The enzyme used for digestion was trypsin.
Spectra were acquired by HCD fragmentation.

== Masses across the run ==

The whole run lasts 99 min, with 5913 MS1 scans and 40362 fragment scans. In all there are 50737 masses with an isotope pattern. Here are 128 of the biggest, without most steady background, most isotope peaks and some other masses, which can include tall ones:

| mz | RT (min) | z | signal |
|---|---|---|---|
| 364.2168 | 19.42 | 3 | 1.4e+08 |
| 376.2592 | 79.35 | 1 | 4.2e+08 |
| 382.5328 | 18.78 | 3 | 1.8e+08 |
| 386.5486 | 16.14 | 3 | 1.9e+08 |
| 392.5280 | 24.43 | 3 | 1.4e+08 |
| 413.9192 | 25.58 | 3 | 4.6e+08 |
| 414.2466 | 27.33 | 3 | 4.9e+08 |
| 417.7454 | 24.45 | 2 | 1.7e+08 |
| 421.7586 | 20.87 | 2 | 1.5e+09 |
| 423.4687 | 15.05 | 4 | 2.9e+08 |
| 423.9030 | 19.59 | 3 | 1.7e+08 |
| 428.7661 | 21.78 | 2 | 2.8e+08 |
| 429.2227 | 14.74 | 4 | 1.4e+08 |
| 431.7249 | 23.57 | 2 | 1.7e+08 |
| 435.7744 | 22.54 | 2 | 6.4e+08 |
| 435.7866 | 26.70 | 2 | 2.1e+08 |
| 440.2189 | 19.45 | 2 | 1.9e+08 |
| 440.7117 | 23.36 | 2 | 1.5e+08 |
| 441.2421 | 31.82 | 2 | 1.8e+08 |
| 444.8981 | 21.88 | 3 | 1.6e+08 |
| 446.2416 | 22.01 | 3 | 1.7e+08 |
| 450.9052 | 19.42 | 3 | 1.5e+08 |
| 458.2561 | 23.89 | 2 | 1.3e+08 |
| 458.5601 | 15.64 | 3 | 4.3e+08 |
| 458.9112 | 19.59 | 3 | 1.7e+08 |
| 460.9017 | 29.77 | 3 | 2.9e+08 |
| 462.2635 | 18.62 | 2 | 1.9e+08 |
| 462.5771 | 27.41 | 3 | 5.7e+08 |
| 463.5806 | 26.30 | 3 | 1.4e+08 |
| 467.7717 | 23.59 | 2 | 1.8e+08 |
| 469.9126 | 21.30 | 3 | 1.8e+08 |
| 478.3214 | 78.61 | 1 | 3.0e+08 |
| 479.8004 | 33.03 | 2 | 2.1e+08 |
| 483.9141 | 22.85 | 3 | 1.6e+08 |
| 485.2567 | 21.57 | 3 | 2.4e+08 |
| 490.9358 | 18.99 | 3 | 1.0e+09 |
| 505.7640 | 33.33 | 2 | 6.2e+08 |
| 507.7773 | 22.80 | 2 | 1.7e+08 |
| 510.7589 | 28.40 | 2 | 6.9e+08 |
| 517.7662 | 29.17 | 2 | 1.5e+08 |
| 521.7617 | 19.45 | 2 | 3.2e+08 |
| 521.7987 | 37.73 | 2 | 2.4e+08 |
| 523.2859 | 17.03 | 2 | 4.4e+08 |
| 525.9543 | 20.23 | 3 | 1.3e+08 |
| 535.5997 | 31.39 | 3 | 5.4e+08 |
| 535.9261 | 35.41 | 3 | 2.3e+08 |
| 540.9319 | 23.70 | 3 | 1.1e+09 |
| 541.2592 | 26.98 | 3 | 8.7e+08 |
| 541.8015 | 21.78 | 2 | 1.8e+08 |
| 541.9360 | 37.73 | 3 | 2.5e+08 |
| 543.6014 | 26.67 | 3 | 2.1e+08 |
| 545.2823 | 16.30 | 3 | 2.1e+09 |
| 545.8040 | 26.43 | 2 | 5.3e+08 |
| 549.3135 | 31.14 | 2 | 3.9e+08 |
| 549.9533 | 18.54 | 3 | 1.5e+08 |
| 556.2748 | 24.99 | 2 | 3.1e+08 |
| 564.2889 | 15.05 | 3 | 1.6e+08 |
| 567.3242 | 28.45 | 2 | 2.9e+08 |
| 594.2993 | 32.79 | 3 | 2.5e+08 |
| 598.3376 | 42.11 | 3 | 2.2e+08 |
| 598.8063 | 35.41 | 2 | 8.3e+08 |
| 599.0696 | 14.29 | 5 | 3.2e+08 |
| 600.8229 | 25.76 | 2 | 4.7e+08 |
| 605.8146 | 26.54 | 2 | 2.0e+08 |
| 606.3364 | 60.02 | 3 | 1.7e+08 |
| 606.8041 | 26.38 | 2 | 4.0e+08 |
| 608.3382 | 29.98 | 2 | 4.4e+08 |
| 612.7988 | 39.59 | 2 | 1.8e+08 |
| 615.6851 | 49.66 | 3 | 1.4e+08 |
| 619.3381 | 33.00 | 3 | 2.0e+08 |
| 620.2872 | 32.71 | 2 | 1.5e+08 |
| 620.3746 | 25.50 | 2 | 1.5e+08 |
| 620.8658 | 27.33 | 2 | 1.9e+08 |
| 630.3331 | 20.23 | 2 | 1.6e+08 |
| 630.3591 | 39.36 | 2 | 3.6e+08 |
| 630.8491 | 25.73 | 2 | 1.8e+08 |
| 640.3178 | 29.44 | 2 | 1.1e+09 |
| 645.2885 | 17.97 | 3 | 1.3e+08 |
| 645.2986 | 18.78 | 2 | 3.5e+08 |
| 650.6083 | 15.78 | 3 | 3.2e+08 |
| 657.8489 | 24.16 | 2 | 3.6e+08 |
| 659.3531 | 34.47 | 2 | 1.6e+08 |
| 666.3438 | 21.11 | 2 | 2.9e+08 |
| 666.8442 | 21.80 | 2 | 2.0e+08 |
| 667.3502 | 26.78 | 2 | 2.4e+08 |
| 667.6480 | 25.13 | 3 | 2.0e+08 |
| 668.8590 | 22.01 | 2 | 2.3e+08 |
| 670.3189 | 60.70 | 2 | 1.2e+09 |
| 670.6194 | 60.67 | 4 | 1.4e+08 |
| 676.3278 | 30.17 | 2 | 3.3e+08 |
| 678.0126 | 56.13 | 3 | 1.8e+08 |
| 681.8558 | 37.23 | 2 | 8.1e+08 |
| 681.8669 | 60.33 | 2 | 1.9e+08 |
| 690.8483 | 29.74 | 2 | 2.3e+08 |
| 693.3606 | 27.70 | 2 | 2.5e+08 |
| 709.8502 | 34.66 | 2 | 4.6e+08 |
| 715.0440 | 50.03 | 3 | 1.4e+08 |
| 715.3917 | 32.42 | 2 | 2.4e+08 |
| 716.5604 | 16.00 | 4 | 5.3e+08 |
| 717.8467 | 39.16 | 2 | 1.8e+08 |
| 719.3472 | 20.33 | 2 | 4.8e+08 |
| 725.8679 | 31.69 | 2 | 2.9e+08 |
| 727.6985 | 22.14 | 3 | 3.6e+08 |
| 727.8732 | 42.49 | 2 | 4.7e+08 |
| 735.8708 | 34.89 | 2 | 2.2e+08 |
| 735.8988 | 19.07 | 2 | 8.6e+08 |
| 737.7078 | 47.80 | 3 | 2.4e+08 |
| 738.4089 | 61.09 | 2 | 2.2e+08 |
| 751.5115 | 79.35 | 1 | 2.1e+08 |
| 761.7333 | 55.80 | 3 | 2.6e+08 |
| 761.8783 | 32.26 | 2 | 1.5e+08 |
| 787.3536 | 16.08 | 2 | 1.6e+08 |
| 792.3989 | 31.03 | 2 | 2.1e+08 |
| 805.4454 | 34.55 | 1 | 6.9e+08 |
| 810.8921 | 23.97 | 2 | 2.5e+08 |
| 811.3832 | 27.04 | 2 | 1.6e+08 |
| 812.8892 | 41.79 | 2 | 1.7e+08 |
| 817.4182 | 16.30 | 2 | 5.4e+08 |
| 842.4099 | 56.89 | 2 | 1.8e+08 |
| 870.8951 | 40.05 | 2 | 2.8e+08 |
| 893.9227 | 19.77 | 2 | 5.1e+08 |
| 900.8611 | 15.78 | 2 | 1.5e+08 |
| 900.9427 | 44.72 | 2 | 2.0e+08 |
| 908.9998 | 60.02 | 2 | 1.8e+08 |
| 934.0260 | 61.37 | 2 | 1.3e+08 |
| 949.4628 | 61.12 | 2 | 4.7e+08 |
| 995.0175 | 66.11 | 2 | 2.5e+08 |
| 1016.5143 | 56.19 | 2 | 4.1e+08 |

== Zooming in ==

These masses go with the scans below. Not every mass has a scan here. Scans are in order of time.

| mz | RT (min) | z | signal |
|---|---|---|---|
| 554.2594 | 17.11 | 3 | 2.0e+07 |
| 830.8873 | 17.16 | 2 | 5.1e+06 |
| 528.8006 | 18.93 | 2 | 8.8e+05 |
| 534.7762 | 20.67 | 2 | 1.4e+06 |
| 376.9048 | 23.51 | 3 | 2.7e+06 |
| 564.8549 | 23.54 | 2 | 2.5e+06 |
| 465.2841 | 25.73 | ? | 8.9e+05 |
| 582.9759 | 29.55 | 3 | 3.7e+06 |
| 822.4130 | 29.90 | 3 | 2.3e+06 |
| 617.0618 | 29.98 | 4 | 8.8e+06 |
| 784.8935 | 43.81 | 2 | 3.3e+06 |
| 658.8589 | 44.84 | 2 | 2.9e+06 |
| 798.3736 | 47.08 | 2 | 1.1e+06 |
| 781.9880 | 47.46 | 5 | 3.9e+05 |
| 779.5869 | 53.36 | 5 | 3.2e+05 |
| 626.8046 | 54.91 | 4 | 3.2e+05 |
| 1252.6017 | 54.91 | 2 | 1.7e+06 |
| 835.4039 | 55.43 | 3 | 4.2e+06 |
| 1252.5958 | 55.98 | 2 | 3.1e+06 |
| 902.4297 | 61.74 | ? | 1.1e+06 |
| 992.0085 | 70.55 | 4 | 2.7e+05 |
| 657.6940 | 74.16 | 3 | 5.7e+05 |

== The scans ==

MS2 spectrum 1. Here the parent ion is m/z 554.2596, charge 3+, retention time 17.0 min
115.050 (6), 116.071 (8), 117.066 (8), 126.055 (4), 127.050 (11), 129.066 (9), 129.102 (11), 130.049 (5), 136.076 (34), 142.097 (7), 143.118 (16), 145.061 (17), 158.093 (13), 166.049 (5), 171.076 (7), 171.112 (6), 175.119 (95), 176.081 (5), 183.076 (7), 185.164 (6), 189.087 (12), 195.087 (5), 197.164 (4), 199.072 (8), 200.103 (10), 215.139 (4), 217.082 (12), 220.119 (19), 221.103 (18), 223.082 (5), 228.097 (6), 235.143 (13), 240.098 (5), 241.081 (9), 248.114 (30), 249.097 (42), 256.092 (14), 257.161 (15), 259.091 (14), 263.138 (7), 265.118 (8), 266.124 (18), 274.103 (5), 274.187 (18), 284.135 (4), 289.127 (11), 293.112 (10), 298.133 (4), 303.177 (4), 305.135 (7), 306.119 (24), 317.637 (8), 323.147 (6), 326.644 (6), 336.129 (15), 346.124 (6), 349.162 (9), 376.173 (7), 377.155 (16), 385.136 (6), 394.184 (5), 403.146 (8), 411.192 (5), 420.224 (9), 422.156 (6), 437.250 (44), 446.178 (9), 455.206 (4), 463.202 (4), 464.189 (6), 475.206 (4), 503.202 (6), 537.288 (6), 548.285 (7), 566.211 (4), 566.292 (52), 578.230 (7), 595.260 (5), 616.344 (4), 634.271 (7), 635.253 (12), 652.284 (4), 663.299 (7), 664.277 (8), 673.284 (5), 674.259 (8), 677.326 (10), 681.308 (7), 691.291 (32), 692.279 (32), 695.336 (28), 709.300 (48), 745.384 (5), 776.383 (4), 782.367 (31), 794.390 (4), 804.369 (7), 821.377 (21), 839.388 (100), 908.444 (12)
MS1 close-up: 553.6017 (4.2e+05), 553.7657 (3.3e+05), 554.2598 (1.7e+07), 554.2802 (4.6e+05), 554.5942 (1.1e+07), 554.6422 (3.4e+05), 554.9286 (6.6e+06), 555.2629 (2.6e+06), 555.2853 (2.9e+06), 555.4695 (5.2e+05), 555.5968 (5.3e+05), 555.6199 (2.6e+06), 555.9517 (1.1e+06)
Call: QHGASGGGGLGSEEYVR
ID confidence: confident
Identified fragments:
y1	175.119
y2	274.187
y3	437.250
y4	566.292
y5	695.336
y6	782.367
y7	839.388
b2	266.124
b3	323.147
b4	394.184
b7	595.260
b7++	298.133
b8	652.284
b8++	326.644
b9	709.300
y1-NH3	158.093
y2-NH3	257.161
y3-NH3	420.224
y4-H2O	548.285
y5-H2O	677.326
y7-H2O	821.377
y7-H2O++	411.192
b2-H2O	248.114
b2-NH3	249.097
b3-H2O	305.135
b3-NH3	306.119
b4-H2O	376.173
b4-NH3	377.155
b5-H2O	463.202
b5-NH3	464.189
b7-NH3	578.230
b7-H2O++	289.127
b8-H2O	634.271
b8-NH3	635.253
b8-H2O++	317.637
b9-H2O	691.291
b9-NH3	692.279
b10-H2O	804.369
b12-NH3++	475.206
a9	681.308
int. GG	115.050
int. SG-CO	117.066
int. SG-H2O	127.050
int. GA	129.066
int. GL-CO	143.118
int. SG	145.061
int. GL	171.112
int. SE-CO	189.087
int. HG	195.087
int. SE-H2O	199.072
int. SE	217.082
int. YV-CO	235.143
int. EE-H2O	241.081
int. GSE-H2O	256.092
int. EE	259.091
int. YV	263.138
int. EY-CO	265.118
int. GSE	274.103
int. EY	293.112
int. SEE	346.124
int. GSEE	403.146
int. EEY	422.156
Imm-Y	136.076

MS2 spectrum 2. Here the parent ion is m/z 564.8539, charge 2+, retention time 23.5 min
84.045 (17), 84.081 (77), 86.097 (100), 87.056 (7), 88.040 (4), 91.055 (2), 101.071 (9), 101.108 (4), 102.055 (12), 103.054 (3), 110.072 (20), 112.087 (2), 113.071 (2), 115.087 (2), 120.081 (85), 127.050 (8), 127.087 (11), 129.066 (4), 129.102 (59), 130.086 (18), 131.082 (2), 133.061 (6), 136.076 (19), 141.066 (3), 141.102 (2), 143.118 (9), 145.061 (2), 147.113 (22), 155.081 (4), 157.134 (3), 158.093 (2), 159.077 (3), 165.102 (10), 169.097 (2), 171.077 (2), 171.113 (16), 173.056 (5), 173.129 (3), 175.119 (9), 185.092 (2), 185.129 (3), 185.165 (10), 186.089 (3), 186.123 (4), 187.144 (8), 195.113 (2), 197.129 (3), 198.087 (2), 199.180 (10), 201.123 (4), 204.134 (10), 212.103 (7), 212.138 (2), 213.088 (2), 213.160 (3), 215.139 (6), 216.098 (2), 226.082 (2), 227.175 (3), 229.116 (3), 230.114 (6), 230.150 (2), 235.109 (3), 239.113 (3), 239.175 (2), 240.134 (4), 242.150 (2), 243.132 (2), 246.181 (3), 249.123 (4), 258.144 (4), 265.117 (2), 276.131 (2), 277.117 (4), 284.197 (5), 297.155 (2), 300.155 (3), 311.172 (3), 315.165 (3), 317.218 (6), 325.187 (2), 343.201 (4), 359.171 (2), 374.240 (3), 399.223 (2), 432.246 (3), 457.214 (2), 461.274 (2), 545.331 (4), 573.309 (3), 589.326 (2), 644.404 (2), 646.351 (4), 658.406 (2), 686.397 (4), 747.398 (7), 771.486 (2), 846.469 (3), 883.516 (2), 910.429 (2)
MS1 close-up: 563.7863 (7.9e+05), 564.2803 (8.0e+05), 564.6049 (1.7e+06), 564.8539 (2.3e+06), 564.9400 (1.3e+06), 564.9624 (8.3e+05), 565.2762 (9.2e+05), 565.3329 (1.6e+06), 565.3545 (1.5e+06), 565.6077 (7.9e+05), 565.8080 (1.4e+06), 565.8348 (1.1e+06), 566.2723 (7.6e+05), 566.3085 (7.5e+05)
Call: KTQLILDAVK
ID confidence: confident
Identified fragments:
y1	147.113
y2	246.181
y3	317.218
y4	432.246
y5	545.331
b2	230.150
y1-H2O	129.102
y1-NH3	130.086
b2-H2O	212.138
a1	101.108
int. LDA	300.155
int. TQL-H2O	325.187
int. TQL	343.201
int. LDAV	399.223
Imm-Q-NH3	84.045
Imm-K-NH3	84.081
Imm-L/I	86.097
Imm-D	88.040
Imm-Q	101.071

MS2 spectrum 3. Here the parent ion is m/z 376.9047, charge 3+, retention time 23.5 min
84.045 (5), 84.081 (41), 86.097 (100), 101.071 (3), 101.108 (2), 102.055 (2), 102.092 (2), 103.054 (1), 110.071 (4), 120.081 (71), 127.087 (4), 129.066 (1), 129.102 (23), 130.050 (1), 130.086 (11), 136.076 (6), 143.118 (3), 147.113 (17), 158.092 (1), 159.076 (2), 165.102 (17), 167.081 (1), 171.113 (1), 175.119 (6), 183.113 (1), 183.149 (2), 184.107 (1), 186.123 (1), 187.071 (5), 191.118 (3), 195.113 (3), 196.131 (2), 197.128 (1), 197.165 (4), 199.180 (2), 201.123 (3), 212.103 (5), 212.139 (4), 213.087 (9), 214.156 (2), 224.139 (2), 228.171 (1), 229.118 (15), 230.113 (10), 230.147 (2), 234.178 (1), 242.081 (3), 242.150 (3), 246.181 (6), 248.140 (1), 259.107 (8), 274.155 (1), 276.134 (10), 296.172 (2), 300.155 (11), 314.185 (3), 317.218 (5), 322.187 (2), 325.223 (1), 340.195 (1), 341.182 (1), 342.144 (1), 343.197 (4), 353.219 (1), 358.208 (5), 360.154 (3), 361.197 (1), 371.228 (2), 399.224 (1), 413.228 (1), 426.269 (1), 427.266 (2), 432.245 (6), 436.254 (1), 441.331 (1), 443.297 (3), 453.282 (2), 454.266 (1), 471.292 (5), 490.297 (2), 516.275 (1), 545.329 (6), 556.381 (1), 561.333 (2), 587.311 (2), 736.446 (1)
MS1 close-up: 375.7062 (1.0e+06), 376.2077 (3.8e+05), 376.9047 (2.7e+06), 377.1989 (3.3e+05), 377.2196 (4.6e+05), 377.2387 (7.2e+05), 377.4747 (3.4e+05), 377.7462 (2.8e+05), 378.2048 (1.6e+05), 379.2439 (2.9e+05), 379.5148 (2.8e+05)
Same neutral mass as scan 2, at another charge and at about the same time. Recurring here: that scan's b2, y1, y2, y3, y4 and y5.
Call: KTQLILDAVK
ID confidence: confident
Identified fragments:
y1	147.113
y2	246.181
y3	317.218
y4	432.245
y5	545.329
b2	230.147
b3	358.208
b4	471.292
y1-H2O	129.102
y1-NH3	130.086
y2-H2O	228.171
b2-H2O	212.139
b3-H2O	340.195
b3-NH3	341.182
b4-H2O	453.282
b4-NH3	454.266
a1	101.108
a4	443.297
p-NH3+++	371.228
int. LDA	300.155
int. TQL	343.197
int. LDAV	399.224
Imm-Q-NH3	84.045
Imm-K-NH3	84.081
Imm-L/I	86.097
Imm-Q	101.071

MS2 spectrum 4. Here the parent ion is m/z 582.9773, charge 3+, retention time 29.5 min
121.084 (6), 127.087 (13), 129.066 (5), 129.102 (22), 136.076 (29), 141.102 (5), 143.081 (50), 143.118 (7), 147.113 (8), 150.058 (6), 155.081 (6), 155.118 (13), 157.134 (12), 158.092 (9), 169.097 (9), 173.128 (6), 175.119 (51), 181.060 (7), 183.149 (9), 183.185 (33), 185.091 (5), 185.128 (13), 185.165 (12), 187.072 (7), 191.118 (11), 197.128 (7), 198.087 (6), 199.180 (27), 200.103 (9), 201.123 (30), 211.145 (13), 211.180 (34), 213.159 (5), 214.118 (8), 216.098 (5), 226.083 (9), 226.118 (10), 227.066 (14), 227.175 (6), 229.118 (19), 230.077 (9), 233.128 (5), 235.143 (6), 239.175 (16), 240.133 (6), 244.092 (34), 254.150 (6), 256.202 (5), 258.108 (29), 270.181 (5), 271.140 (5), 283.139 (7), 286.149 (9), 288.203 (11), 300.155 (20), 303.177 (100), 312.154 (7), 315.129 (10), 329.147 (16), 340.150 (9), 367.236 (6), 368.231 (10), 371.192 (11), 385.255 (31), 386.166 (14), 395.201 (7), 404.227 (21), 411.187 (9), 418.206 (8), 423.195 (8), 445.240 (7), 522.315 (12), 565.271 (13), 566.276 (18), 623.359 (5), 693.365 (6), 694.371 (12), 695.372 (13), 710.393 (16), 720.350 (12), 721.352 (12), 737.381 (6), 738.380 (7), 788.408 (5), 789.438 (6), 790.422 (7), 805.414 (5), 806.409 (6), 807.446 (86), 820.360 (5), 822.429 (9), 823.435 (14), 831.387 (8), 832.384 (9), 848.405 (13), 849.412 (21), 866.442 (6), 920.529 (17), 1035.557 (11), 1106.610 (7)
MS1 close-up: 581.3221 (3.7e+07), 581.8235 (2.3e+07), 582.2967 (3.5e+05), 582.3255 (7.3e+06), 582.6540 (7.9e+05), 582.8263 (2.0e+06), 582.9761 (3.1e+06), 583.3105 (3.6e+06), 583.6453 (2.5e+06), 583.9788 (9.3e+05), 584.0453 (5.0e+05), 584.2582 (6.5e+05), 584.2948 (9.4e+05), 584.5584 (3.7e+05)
Call: AAQDIAAADLPSTHPIR
ID confidence: confident
Identified fragments:
y1	175.119
y2	288.203
y3	385.255
y4	522.315
y5	623.359
y6	710.393
y7	807.446
y7++	404.227
y8	920.529
y9	1035.557
b2	143.081
b3	271.140
b4	386.166
y1-NH3	158.092
y3-NH3	368.231
y5-H2O++	303.177
y6-NH3	693.365
y7-H2O	789.438
y7-NH3	790.422
b15-H2O++	721.352
int. AAA	214.118
int. AAD	258.108
int. DIA	300.155
int. AQD	315.129
int. AAAD	329.147
int. DIAA	371.192
int. PSTH	423.195

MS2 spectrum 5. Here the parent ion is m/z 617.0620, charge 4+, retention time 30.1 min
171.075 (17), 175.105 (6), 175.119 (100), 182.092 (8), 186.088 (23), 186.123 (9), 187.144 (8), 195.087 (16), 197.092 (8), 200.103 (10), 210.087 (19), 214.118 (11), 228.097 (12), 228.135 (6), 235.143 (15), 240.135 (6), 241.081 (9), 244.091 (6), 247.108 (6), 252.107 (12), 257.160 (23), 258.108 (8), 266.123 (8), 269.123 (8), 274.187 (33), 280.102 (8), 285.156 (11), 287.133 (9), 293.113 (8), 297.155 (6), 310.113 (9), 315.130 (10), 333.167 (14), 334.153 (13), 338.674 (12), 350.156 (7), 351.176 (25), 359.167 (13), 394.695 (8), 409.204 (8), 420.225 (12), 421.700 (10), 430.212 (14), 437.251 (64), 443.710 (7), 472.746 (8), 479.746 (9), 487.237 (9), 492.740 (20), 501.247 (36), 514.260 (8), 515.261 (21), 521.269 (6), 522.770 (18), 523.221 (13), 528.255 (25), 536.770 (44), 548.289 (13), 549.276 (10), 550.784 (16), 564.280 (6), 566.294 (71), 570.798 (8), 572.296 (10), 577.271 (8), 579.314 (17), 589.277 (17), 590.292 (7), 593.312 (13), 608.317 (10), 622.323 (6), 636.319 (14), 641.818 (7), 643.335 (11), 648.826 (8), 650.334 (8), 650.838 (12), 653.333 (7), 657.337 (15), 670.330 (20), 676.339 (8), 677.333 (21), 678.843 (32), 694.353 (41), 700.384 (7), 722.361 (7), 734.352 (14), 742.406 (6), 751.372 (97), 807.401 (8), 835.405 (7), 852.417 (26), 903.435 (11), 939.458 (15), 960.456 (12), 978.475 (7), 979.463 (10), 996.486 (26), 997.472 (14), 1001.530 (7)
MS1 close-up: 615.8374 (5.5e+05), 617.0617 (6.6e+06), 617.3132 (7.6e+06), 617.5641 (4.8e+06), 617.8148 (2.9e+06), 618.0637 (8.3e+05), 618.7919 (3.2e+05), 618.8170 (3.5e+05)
Call: VNHGDLK(+43.01)HGAIGGGIGSTGQEYVR
ID confidence: fairly confident
Identified fragments:
y1	175.119
y2	274.187
y3	437.251
y4	566.294
y5	694.353
y6	751.372
y7	852.417
y8	939.458
y9	996.486
b2	214.118
b3	351.176
b5	523.221
b6	636.319
b7	807.401
b8++	472.746
b9++	501.247
b10++	536.770
b11++	593.312
b13++	650.334
b14++	678.843
b18+++	572.296
y2-NH3	257.160
y3-NH3	420.225
y4-H2O	548.289
y4-NH3	549.276
y5-H2O	676.339
y5-NH3	677.333
y5-H2O++	338.674
y6-NH3	734.352
y7-NH3	835.405
y9-H2O	978.475
y9-NH3	979.463
b2-NH3	197.092
b3-H2O	333.167
b3-NH3	334.153
b9-NH3++	492.740
b10-NH3++	528.255
b13-NH3++	641.818
b14-NH3++	670.330
a2	186.123
a6	608.317
int. GQ	186.088
int. HG	195.087
int. IGG	228.135
int. NH	252.107
int. QE	258.108
int. HGA	266.123
int. TGQ-H2O	269.123
int. IGGG	285.156
int. TGQ	287.133
int. EY	293.113
int. HGD	310.113
int. GQE	315.130
b13++ isotope	650.838

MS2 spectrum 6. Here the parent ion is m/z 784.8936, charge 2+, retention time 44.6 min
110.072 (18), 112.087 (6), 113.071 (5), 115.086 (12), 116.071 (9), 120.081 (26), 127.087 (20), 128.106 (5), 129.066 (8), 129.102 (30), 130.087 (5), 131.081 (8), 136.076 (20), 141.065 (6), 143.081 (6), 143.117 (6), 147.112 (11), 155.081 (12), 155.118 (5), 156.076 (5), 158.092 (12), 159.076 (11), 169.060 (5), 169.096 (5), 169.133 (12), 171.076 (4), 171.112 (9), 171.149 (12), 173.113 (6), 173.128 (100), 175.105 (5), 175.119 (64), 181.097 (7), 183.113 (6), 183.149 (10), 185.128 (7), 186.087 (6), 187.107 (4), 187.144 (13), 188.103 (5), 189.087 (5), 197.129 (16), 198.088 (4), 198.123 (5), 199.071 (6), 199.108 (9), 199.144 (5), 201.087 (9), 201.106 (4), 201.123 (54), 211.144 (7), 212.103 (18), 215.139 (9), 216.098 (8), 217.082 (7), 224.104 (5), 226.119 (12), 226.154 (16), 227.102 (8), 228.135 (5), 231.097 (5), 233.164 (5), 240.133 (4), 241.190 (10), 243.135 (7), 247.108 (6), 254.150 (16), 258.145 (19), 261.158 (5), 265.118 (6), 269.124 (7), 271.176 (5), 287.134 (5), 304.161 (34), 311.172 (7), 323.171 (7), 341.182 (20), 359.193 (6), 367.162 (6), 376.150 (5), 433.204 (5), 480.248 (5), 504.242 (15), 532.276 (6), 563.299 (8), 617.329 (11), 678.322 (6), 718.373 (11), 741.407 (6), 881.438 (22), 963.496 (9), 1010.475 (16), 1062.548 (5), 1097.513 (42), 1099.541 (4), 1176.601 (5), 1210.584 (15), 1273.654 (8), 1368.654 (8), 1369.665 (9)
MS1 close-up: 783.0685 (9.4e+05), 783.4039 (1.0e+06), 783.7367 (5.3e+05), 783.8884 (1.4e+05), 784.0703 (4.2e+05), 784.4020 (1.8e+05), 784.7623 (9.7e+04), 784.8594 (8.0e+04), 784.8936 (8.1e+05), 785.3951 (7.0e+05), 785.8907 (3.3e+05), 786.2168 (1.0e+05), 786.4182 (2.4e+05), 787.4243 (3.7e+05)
Call: SLGTLSEYTIAEER
ID confidence: confident
Identified fragments:
y1	175.119
y2	304.161
y3	433.204
y4	504.242
y5	617.329
y6	718.373
y7	881.438
y8	1010.475
y9	1097.513
y10	1210.584
y12	1368.654
b2	201.123
b3	258.145
b4	359.193
y1-NH3	158.092
y2-NH3	287.134
b2-H2O	183.113
b3-H2O	240.133
b4-H2O	341.182
a2	173.128
int. GT-CO	131.081
int. GT-H2O	141.065
int. LG-CO	143.117
int. GT	159.076
int. LG	171.112
int. IA	185.128
int. TL-CO	187.144
int. SE-CO	189.087
int. TL-H2O	197.129
int. SE-H2O	199.071
int. AE	201.087
int. TL	215.139
int. SE	217.082
int. YT-H2O	247.108
int. YT	265.118
Imm-R-NH3	112.087
Imm-Y	136.076
y12 isotope	1369.665

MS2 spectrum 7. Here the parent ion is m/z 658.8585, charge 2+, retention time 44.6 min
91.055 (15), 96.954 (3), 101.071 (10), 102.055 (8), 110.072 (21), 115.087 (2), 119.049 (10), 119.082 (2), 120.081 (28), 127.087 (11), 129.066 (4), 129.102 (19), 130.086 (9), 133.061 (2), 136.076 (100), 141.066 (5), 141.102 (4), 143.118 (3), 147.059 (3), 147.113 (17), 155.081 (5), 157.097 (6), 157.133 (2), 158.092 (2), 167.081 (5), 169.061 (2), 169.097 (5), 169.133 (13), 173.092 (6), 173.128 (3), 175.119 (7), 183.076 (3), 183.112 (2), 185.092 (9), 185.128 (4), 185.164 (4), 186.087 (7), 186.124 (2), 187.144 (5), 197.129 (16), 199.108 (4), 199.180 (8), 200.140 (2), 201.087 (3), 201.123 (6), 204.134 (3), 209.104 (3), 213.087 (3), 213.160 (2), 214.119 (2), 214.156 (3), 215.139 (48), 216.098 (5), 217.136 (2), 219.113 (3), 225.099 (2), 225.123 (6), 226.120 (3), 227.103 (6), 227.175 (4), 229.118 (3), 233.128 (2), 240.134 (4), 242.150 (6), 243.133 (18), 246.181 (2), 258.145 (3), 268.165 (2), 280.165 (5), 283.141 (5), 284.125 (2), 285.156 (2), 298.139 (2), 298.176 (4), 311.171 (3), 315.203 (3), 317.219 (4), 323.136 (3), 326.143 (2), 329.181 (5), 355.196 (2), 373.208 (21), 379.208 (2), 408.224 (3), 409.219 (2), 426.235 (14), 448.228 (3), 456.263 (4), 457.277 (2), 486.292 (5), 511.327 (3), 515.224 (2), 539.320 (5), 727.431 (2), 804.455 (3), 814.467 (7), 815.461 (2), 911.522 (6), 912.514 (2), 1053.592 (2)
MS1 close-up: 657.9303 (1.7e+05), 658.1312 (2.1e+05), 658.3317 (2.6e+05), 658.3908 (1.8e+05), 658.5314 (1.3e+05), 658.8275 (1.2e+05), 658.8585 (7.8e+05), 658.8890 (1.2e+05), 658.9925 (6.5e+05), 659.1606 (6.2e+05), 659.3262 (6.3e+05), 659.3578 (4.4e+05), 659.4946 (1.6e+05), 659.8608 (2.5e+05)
Call: ELYPSLQLPEK
ID confidence: confident
Identified fragments:
y1	147.113
y3	373.208
y4	486.292
y6	727.431
y7	814.467
y8	911.522
y8++	456.263
b2	243.133
y1-H2O	129.102
y1-NH3	130.086
y2-H2O	258.145
y3-H2O	355.196
b2-H2O	225.123
a1	102.055
a2	215.139
int. PSL-H2O	280.165
int. PSL	298.176
int. SLQ-H2O	311.171
int. SLQ	329.181
int. PSLQ	426.235
int. PSLQL	539.320
Imm-Q	101.071
Imm-Y	136.076

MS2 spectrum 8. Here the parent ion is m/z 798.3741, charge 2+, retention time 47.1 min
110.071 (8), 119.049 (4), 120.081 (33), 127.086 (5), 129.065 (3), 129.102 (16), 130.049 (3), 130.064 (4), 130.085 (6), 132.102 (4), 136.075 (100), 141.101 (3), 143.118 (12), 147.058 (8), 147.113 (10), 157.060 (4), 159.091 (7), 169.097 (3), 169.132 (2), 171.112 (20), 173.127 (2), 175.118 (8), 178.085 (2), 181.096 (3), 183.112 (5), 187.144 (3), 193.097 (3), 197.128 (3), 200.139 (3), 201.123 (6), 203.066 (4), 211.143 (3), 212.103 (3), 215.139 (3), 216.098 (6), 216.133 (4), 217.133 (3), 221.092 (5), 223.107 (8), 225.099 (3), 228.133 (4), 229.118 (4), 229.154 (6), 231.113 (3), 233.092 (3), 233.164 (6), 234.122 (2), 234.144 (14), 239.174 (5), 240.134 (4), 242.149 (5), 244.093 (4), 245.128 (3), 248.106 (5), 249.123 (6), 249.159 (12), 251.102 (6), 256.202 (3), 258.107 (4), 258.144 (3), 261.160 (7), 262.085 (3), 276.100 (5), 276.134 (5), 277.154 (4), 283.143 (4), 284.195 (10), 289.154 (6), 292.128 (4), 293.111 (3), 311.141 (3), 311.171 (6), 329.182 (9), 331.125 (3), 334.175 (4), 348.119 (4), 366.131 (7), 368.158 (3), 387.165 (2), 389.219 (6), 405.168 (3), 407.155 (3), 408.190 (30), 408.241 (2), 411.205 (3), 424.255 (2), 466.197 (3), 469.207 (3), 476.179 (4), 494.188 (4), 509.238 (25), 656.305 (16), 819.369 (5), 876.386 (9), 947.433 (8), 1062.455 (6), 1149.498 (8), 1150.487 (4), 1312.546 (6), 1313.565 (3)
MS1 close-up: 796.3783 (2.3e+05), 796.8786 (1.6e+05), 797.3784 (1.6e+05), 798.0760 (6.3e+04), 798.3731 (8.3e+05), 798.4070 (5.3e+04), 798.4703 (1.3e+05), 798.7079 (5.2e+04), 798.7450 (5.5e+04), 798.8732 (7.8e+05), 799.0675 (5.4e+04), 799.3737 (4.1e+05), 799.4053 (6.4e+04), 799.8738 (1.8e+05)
Call: LGIYSDAGYFTC(+71.04)SK
ID confidence: fairly confident
Identified fragments:
y1	147.113
y2	234.144
y3	408.190
y4	509.238
y5	656.305
y6	819.369
y7	876.386
y8	947.433
y9	1062.455
y11	1312.546
b2	171.112
b3	284.195
y1-H2O	129.102
y1-NH3	130.085
y2-H2O	216.133
a2	143.118
a3	256.202
int. AG	129.065
int. GY-CO	193.097
int. SD	203.066
int. GY	221.092
int. YS-CO	223.107
int. FT-H2O	231.113
int. YS-H2O	233.092
int. DAG	244.093
int. TC(+71.04)-CO	248.106
int. FT	249.123
int. IY-CO	249.159
int. YS	251.102
int. C(+71.04)S	262.085
int. TC(+71.04)	276.100
int. IY	277.154
int. YF-CO	283.143
int. AGY	292.128
int. YF	311.141
int. SDAG	331.125
int. GIY	334.175
int. YSD-H2O	348.119
int. YSD	366.131
int. GYF	368.158
int. DAGY	407.155
int. GYFT	469.207
Imm-F	120.081
Imm-Y	136.075

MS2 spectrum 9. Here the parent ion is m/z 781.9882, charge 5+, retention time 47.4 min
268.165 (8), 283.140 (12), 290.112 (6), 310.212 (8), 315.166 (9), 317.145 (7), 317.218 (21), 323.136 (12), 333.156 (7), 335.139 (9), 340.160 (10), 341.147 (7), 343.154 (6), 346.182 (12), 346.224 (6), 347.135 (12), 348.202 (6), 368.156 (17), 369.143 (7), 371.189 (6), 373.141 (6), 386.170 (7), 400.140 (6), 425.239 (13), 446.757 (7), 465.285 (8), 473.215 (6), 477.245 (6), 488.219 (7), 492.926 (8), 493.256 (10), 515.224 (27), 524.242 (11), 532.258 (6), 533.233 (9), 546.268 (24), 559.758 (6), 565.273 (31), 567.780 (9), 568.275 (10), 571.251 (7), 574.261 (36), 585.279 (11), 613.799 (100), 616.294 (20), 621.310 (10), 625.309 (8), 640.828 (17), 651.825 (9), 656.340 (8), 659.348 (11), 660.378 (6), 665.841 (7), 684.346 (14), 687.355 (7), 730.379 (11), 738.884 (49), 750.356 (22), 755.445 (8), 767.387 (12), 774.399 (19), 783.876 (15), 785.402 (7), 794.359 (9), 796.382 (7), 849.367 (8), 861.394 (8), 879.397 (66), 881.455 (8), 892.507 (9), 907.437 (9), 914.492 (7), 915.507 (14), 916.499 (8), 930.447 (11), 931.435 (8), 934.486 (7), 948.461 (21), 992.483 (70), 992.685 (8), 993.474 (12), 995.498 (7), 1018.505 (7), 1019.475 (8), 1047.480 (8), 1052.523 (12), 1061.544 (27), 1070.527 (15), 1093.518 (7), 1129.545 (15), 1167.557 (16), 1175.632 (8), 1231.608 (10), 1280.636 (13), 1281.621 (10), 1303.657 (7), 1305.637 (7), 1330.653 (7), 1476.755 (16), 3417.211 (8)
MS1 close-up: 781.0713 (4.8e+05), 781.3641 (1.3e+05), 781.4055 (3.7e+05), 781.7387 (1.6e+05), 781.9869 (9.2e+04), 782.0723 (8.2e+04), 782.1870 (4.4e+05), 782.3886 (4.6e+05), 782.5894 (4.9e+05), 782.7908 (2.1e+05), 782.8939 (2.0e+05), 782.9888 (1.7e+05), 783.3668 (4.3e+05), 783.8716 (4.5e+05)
Call: unidentified

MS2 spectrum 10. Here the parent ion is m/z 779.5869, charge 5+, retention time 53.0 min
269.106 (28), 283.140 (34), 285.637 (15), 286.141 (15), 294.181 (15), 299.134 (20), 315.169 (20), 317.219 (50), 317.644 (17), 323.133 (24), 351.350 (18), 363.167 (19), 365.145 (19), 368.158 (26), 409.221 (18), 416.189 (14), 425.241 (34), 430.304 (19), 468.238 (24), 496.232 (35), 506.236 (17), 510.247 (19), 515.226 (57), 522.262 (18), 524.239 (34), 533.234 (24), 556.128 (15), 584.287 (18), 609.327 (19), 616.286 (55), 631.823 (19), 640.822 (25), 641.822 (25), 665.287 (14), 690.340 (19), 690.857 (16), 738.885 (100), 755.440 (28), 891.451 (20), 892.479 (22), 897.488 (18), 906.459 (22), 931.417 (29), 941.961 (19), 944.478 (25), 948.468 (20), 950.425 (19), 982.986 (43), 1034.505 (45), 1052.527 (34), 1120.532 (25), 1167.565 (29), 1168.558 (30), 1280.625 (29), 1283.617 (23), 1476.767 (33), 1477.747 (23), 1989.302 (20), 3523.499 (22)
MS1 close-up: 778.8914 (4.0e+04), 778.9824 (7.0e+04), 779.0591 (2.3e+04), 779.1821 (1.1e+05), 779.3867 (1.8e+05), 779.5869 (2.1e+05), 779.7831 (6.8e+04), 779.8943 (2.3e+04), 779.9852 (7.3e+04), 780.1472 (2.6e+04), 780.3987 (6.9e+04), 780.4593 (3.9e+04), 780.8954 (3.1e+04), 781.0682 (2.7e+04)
Call: DAANFTSQVIIM(+15.99)NHPGQIGNGYAPVLDC(+57.02)HTSHIAVK picked at isotope +2
ID confidence: tentative
Could also be: DAANFTSQVIIM(+15.99)NHPGQIGN(+0.98)GYAPVLDC(+57.02)HTSHIAVK picked at isotope +1 - doubtful
Identified fragments (best match):
y3	317.219
y4	430.304
y7	755.440
y9	1052.527
y10	1167.565
y10++	584.287
y11	1280.625
y11++	640.822
y13	1476.767
y13++	738.885
y9-H2O	1034.505
y11-H2O++	631.823
int. PGQ	283.140
int. SQV	315.169
int. NFT	363.167
int. SHIA	409.221
int. PVLD	425.241

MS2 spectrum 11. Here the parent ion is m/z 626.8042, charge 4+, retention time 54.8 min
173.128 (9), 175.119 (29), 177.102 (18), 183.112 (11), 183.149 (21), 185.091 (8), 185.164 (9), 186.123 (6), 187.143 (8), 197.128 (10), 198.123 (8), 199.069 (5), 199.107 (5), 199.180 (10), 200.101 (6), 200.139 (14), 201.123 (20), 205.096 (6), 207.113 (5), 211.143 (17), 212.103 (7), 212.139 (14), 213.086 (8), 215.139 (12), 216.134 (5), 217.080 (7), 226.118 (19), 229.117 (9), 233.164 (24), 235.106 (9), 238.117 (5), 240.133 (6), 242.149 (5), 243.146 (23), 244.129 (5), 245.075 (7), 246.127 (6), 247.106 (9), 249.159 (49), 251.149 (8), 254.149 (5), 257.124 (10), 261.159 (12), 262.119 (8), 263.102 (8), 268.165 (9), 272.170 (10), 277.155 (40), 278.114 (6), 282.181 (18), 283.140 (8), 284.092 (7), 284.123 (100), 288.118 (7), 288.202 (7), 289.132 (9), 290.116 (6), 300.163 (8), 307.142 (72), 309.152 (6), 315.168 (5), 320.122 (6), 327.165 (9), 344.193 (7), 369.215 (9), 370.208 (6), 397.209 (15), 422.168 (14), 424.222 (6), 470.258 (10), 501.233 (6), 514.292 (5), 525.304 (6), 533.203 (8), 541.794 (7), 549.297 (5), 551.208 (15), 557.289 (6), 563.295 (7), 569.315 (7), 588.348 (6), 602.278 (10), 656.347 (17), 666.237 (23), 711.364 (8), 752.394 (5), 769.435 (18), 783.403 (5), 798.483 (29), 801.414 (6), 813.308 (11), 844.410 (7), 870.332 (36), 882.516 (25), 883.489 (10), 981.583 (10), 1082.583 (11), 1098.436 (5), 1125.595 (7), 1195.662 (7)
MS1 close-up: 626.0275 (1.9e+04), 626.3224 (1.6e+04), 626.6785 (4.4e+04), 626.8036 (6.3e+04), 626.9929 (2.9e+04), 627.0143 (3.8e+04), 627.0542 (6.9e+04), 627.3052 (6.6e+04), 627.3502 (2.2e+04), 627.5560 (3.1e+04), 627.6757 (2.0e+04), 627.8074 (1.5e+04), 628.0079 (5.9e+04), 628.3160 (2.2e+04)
Call: unassigned

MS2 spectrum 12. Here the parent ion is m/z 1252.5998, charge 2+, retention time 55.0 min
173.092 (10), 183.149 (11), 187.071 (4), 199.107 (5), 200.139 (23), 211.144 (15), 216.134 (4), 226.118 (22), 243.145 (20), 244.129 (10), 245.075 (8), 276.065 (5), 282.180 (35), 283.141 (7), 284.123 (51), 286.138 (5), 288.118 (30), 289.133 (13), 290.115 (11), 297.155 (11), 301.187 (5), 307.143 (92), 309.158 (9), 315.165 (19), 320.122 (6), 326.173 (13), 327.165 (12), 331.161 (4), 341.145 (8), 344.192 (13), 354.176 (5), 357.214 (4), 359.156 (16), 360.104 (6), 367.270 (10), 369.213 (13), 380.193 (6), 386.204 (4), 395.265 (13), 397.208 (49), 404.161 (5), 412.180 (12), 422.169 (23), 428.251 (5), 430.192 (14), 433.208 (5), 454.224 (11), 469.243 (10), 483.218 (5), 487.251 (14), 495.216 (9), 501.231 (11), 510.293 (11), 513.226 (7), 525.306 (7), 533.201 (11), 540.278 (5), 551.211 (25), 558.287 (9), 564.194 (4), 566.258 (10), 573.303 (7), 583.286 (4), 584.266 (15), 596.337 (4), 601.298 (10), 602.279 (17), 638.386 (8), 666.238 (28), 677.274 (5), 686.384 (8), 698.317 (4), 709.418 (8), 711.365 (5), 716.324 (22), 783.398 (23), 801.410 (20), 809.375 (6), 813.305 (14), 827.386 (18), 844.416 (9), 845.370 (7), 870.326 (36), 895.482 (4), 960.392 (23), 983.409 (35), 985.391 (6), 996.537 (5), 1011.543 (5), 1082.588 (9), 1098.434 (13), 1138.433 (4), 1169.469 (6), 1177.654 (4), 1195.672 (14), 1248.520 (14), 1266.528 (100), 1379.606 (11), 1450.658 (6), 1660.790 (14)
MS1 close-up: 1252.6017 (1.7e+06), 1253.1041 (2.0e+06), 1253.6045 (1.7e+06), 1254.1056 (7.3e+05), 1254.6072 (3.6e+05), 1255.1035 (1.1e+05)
Call: AKTADAK(+43.01)DPLAIPADLGFDEDC(+57.02)K
ID confidence: fairly confident
Identified fragments:
y2	307.143
y3	422.169
y4	551.211
y5	666.238
y6	813.305
y7	870.326
y8	983.409
y9	1098.434
y10	1169.469
y11	1266.528
y12	1379.606
y13	1450.658
y15	1660.790
b2	200.139
b3	301.187
b5	487.251
b6	558.287
b8	844.416
y2-H2O	289.133
y2-NH3	290.115
y3-H2O	404.161
y4-H2O	533.201
y11-H2O	1248.520
b5-H2O	469.243
b6-H2O	540.278
b8-NH3	827.386
int. PLA	282.180
int. PAD	284.123
int. DLG	286.138
int. TAD	288.118
int. GFD	320.122
int. DPL	326.173
int. TADA	359.156
int. DED	360.104
int. PLAI	395.265
int. DPLA	397.208
int. DLGF	433.208
int. PADLGF	601.298

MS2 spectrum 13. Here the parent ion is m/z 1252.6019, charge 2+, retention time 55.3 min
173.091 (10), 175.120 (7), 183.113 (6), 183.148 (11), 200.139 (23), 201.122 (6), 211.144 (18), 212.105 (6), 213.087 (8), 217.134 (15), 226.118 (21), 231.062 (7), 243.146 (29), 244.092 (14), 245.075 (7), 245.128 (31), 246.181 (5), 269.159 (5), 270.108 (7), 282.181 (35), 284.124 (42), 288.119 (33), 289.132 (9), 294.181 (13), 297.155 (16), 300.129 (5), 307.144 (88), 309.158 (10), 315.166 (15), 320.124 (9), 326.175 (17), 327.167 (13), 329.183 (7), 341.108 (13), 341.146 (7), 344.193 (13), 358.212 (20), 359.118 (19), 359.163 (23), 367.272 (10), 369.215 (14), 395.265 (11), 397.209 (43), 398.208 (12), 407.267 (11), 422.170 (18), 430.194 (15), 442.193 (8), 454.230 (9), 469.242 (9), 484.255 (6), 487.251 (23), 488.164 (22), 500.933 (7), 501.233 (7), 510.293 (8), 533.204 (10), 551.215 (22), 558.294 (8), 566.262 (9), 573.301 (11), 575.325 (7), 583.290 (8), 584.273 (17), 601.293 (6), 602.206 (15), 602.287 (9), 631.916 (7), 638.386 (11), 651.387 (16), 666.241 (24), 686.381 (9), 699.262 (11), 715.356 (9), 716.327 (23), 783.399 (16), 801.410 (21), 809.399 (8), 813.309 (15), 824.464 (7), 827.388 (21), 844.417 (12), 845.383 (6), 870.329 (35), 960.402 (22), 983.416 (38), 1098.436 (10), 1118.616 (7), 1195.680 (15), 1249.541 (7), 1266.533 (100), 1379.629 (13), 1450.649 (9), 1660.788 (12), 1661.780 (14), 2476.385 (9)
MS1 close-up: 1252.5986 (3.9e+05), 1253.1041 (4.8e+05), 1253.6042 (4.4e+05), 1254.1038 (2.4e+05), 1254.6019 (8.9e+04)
The same precursor as scan 12 and at about the same time. A modification may sit on another residue here, which would move the fragments between the two sites. Recurring here: scan 12's y6, y7, y8, y9, y11, y12, y13 and y15.
Call: AK(+43.01)TADAKDPLAIPADLGFDEDC(+57.02)K
ID confidence: leaning
Could also be: AKTADAK(+43.01)DPLAIPADLGFDEDC(+57.02)K - doubtful; (+43.01)-AKTADAKDPLAIPADLGFDEDC(+57.02)K - doubtful
Identified fragments (best match):
y2	307.144
y3	422.170
y4	551.215
y5	666.241
y6	813.309
y7	870.329
y8	983.416
y9	1098.436
y11	1266.533
y12	1379.629
y13	1450.649
y15	1660.788
b2	243.146
b3	344.193
b6	601.293
b8	844.417
y2-H2O	289.132
y4-H2O	533.204
b2-NH3	226.118
b3-NH3	327.167
b4-NH3	398.208
b6-H2O	583.290
b6-NH3	584.273
b8-NH3	827.388
a6	573.301
int. TAD-H2O	270.108
int. PLA	282.181
int. PAD	284.124
int. TAD	288.119
int. DAK	315.166
int. GFD	320.124
int. PLAI	395.265
int. DPLA	397.209
int. DAKD	430.194
int. PADLG	454.230
y15 isotope	1661.780

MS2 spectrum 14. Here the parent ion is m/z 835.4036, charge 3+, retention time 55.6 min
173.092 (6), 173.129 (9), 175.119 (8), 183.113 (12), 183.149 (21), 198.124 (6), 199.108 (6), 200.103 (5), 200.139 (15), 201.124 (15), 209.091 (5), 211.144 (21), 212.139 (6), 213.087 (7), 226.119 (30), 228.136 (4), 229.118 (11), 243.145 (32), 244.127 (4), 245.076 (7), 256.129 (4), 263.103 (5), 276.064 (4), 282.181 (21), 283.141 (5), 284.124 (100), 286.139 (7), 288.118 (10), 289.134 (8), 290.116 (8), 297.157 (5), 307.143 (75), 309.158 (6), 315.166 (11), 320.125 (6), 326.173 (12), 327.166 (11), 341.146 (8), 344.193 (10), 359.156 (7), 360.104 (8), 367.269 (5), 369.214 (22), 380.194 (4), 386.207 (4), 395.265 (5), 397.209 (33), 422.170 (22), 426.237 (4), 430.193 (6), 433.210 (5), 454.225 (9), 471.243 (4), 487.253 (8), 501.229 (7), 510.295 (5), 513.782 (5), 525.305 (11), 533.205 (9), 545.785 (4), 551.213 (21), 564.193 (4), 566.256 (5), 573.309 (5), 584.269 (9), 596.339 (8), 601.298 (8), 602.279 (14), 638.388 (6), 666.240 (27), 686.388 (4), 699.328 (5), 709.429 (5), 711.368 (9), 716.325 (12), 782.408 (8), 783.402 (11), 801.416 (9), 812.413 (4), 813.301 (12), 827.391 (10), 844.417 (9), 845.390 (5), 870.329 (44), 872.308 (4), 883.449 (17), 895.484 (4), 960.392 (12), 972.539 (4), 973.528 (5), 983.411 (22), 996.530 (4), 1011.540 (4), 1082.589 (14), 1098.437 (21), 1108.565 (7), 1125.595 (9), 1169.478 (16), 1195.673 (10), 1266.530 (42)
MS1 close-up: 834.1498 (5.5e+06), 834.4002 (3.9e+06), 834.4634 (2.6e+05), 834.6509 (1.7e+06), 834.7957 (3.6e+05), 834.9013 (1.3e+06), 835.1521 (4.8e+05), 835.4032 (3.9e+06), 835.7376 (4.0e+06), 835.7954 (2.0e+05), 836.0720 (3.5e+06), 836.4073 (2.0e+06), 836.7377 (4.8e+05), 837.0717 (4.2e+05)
The same neutral mass as scan 12, in a different charge state. A modification may sit on another residue here, which would move the fragments between the two sites. The peaks in common include scan 12's y4, y5, y6, y7, y8, y9, y10 and y11.
Call: AK(+43.01)TADAKDPLAIPADLGFDEDC(+57.02)K
ID confidence: leaning
Could also be: (+43.01)-AKTADAKDPLAIPADLGFDEDC(+57.02)K - doubtful
Identified fragments (best match):
y2	307.143
y3	422.170
y4	551.213
y5	666.240
y6	813.301
y7	870.329
y8	983.411
y9	1098.437
y10	1169.478
y11	1266.530
b2	243.145
b3	344.193
b6	601.298
b8	844.417
b9++	471.243
b11	1125.595
y2-H2O	289.134
y2-NH3	290.116
y4-H2O	533.205
b2-NH3	226.119
b3-NH3	327.166
b6-NH3	584.269
b8-NH3	827.391
b11-NH3	1108.565
int. PLA	282.181
int. PAD	284.124
int. DLG	286.139
int. TAD	288.118
int. DAK	315.166
int. GFD	320.125
int. DPL	326.173
int. TADA	359.156
int. DED	360.104
int. PLAI	395.265
int. DPLA	397.209
int. DAKD	430.193
int. DLGF	433.210

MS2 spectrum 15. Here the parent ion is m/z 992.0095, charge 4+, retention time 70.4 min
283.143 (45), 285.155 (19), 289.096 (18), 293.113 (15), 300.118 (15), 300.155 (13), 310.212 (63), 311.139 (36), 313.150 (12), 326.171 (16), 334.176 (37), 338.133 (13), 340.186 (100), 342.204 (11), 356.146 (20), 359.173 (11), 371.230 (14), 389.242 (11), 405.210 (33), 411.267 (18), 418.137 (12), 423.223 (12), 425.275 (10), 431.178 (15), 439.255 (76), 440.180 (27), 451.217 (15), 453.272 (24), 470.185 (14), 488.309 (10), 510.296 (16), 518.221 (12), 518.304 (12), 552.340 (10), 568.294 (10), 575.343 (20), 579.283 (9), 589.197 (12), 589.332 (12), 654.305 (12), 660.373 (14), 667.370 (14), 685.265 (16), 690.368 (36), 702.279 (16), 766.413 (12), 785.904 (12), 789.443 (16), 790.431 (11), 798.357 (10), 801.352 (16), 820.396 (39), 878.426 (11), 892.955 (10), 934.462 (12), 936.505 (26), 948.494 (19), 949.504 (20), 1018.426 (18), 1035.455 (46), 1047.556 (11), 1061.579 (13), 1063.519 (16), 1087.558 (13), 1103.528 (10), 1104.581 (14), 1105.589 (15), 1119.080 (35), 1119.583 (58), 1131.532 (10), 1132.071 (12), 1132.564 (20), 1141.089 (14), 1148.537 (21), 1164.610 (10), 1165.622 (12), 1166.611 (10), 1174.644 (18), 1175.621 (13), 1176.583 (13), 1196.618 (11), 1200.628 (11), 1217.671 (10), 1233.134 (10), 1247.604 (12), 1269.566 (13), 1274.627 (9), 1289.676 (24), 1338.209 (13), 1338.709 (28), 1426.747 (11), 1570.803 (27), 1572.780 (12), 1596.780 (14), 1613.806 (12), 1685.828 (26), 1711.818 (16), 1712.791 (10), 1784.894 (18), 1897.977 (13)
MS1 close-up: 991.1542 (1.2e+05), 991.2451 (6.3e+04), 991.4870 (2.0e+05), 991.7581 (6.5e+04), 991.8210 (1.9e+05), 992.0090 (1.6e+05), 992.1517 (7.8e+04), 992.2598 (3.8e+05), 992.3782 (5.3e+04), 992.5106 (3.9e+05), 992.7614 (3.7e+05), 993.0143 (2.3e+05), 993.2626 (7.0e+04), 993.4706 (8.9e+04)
Call: no confident match

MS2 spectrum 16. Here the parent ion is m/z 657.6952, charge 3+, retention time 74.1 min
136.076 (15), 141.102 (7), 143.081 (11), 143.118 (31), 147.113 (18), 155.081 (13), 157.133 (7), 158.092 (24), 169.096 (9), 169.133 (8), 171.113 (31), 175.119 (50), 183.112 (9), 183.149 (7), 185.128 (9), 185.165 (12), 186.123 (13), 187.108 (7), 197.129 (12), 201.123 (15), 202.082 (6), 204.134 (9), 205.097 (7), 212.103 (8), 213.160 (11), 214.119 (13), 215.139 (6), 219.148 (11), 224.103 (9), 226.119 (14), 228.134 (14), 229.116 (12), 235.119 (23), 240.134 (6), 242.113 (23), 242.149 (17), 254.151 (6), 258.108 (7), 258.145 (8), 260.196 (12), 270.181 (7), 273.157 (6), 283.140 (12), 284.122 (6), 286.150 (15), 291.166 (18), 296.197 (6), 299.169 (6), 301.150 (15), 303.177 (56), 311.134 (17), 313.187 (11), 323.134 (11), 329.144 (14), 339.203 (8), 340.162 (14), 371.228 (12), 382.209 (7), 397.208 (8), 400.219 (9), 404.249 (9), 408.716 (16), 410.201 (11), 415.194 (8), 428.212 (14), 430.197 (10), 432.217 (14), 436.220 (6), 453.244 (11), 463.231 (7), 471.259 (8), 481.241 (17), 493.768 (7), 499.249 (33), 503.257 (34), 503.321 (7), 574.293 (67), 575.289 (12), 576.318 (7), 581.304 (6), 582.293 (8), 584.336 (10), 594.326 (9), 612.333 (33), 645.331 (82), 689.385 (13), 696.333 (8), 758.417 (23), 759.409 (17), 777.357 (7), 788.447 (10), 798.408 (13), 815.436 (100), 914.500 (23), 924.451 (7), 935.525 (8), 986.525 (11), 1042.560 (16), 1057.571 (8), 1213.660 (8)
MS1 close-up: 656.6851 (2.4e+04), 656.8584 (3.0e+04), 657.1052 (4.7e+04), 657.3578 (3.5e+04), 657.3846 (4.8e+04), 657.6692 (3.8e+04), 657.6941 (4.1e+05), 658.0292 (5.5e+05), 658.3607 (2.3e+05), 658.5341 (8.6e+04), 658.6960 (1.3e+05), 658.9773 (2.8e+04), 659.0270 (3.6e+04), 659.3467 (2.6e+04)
Call: unknown

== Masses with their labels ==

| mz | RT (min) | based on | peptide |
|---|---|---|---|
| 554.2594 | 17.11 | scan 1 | QHGASGGGGLGSEEYVR |
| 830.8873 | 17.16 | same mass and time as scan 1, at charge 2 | QHGASGGGGLGSEEYVR |
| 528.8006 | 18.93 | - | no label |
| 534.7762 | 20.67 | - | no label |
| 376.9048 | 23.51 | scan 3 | KTQLILDAVK |
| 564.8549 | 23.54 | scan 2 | KTQLILDAVK |
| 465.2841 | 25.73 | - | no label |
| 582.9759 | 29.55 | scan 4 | AAQDIAAADLPSTHPIR |
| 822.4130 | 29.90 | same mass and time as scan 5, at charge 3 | VNHGDLK(+43.01)HGAIGGGIGSTGQEYVR |
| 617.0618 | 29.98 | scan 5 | VNHGDLK(+43.01)HGAIGGGIGSTGQEYVR |
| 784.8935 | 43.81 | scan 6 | SLGTLSEYTIAEER |
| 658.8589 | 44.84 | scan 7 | ELYPSLQLPEK |
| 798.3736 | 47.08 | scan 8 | LGIYSDAGYFTC(+71.04)SK |
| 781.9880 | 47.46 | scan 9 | no label |
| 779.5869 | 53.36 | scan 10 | DAANFTSQVIIM(+15.99)NHPGQIGNGYAPVLDC(+57.02)HTSHIAVK picked at isotope +2 (only a guess) |
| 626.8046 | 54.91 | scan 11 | no label |
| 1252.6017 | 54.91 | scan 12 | AKTADAK(+43.01)DPLAIPADLGFDEDC(+57.02)K |
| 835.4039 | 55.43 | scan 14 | AK(+43.01)TADAKDPLAIPADLGFDEDC(+57.02)K (site uncertain) |
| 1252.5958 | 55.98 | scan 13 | AK(+43.01)TADAKDPLAIPADLGFDEDC(+57.02)K (site uncertain) |
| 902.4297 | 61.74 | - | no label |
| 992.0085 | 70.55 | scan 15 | no label |
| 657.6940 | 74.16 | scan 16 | no label |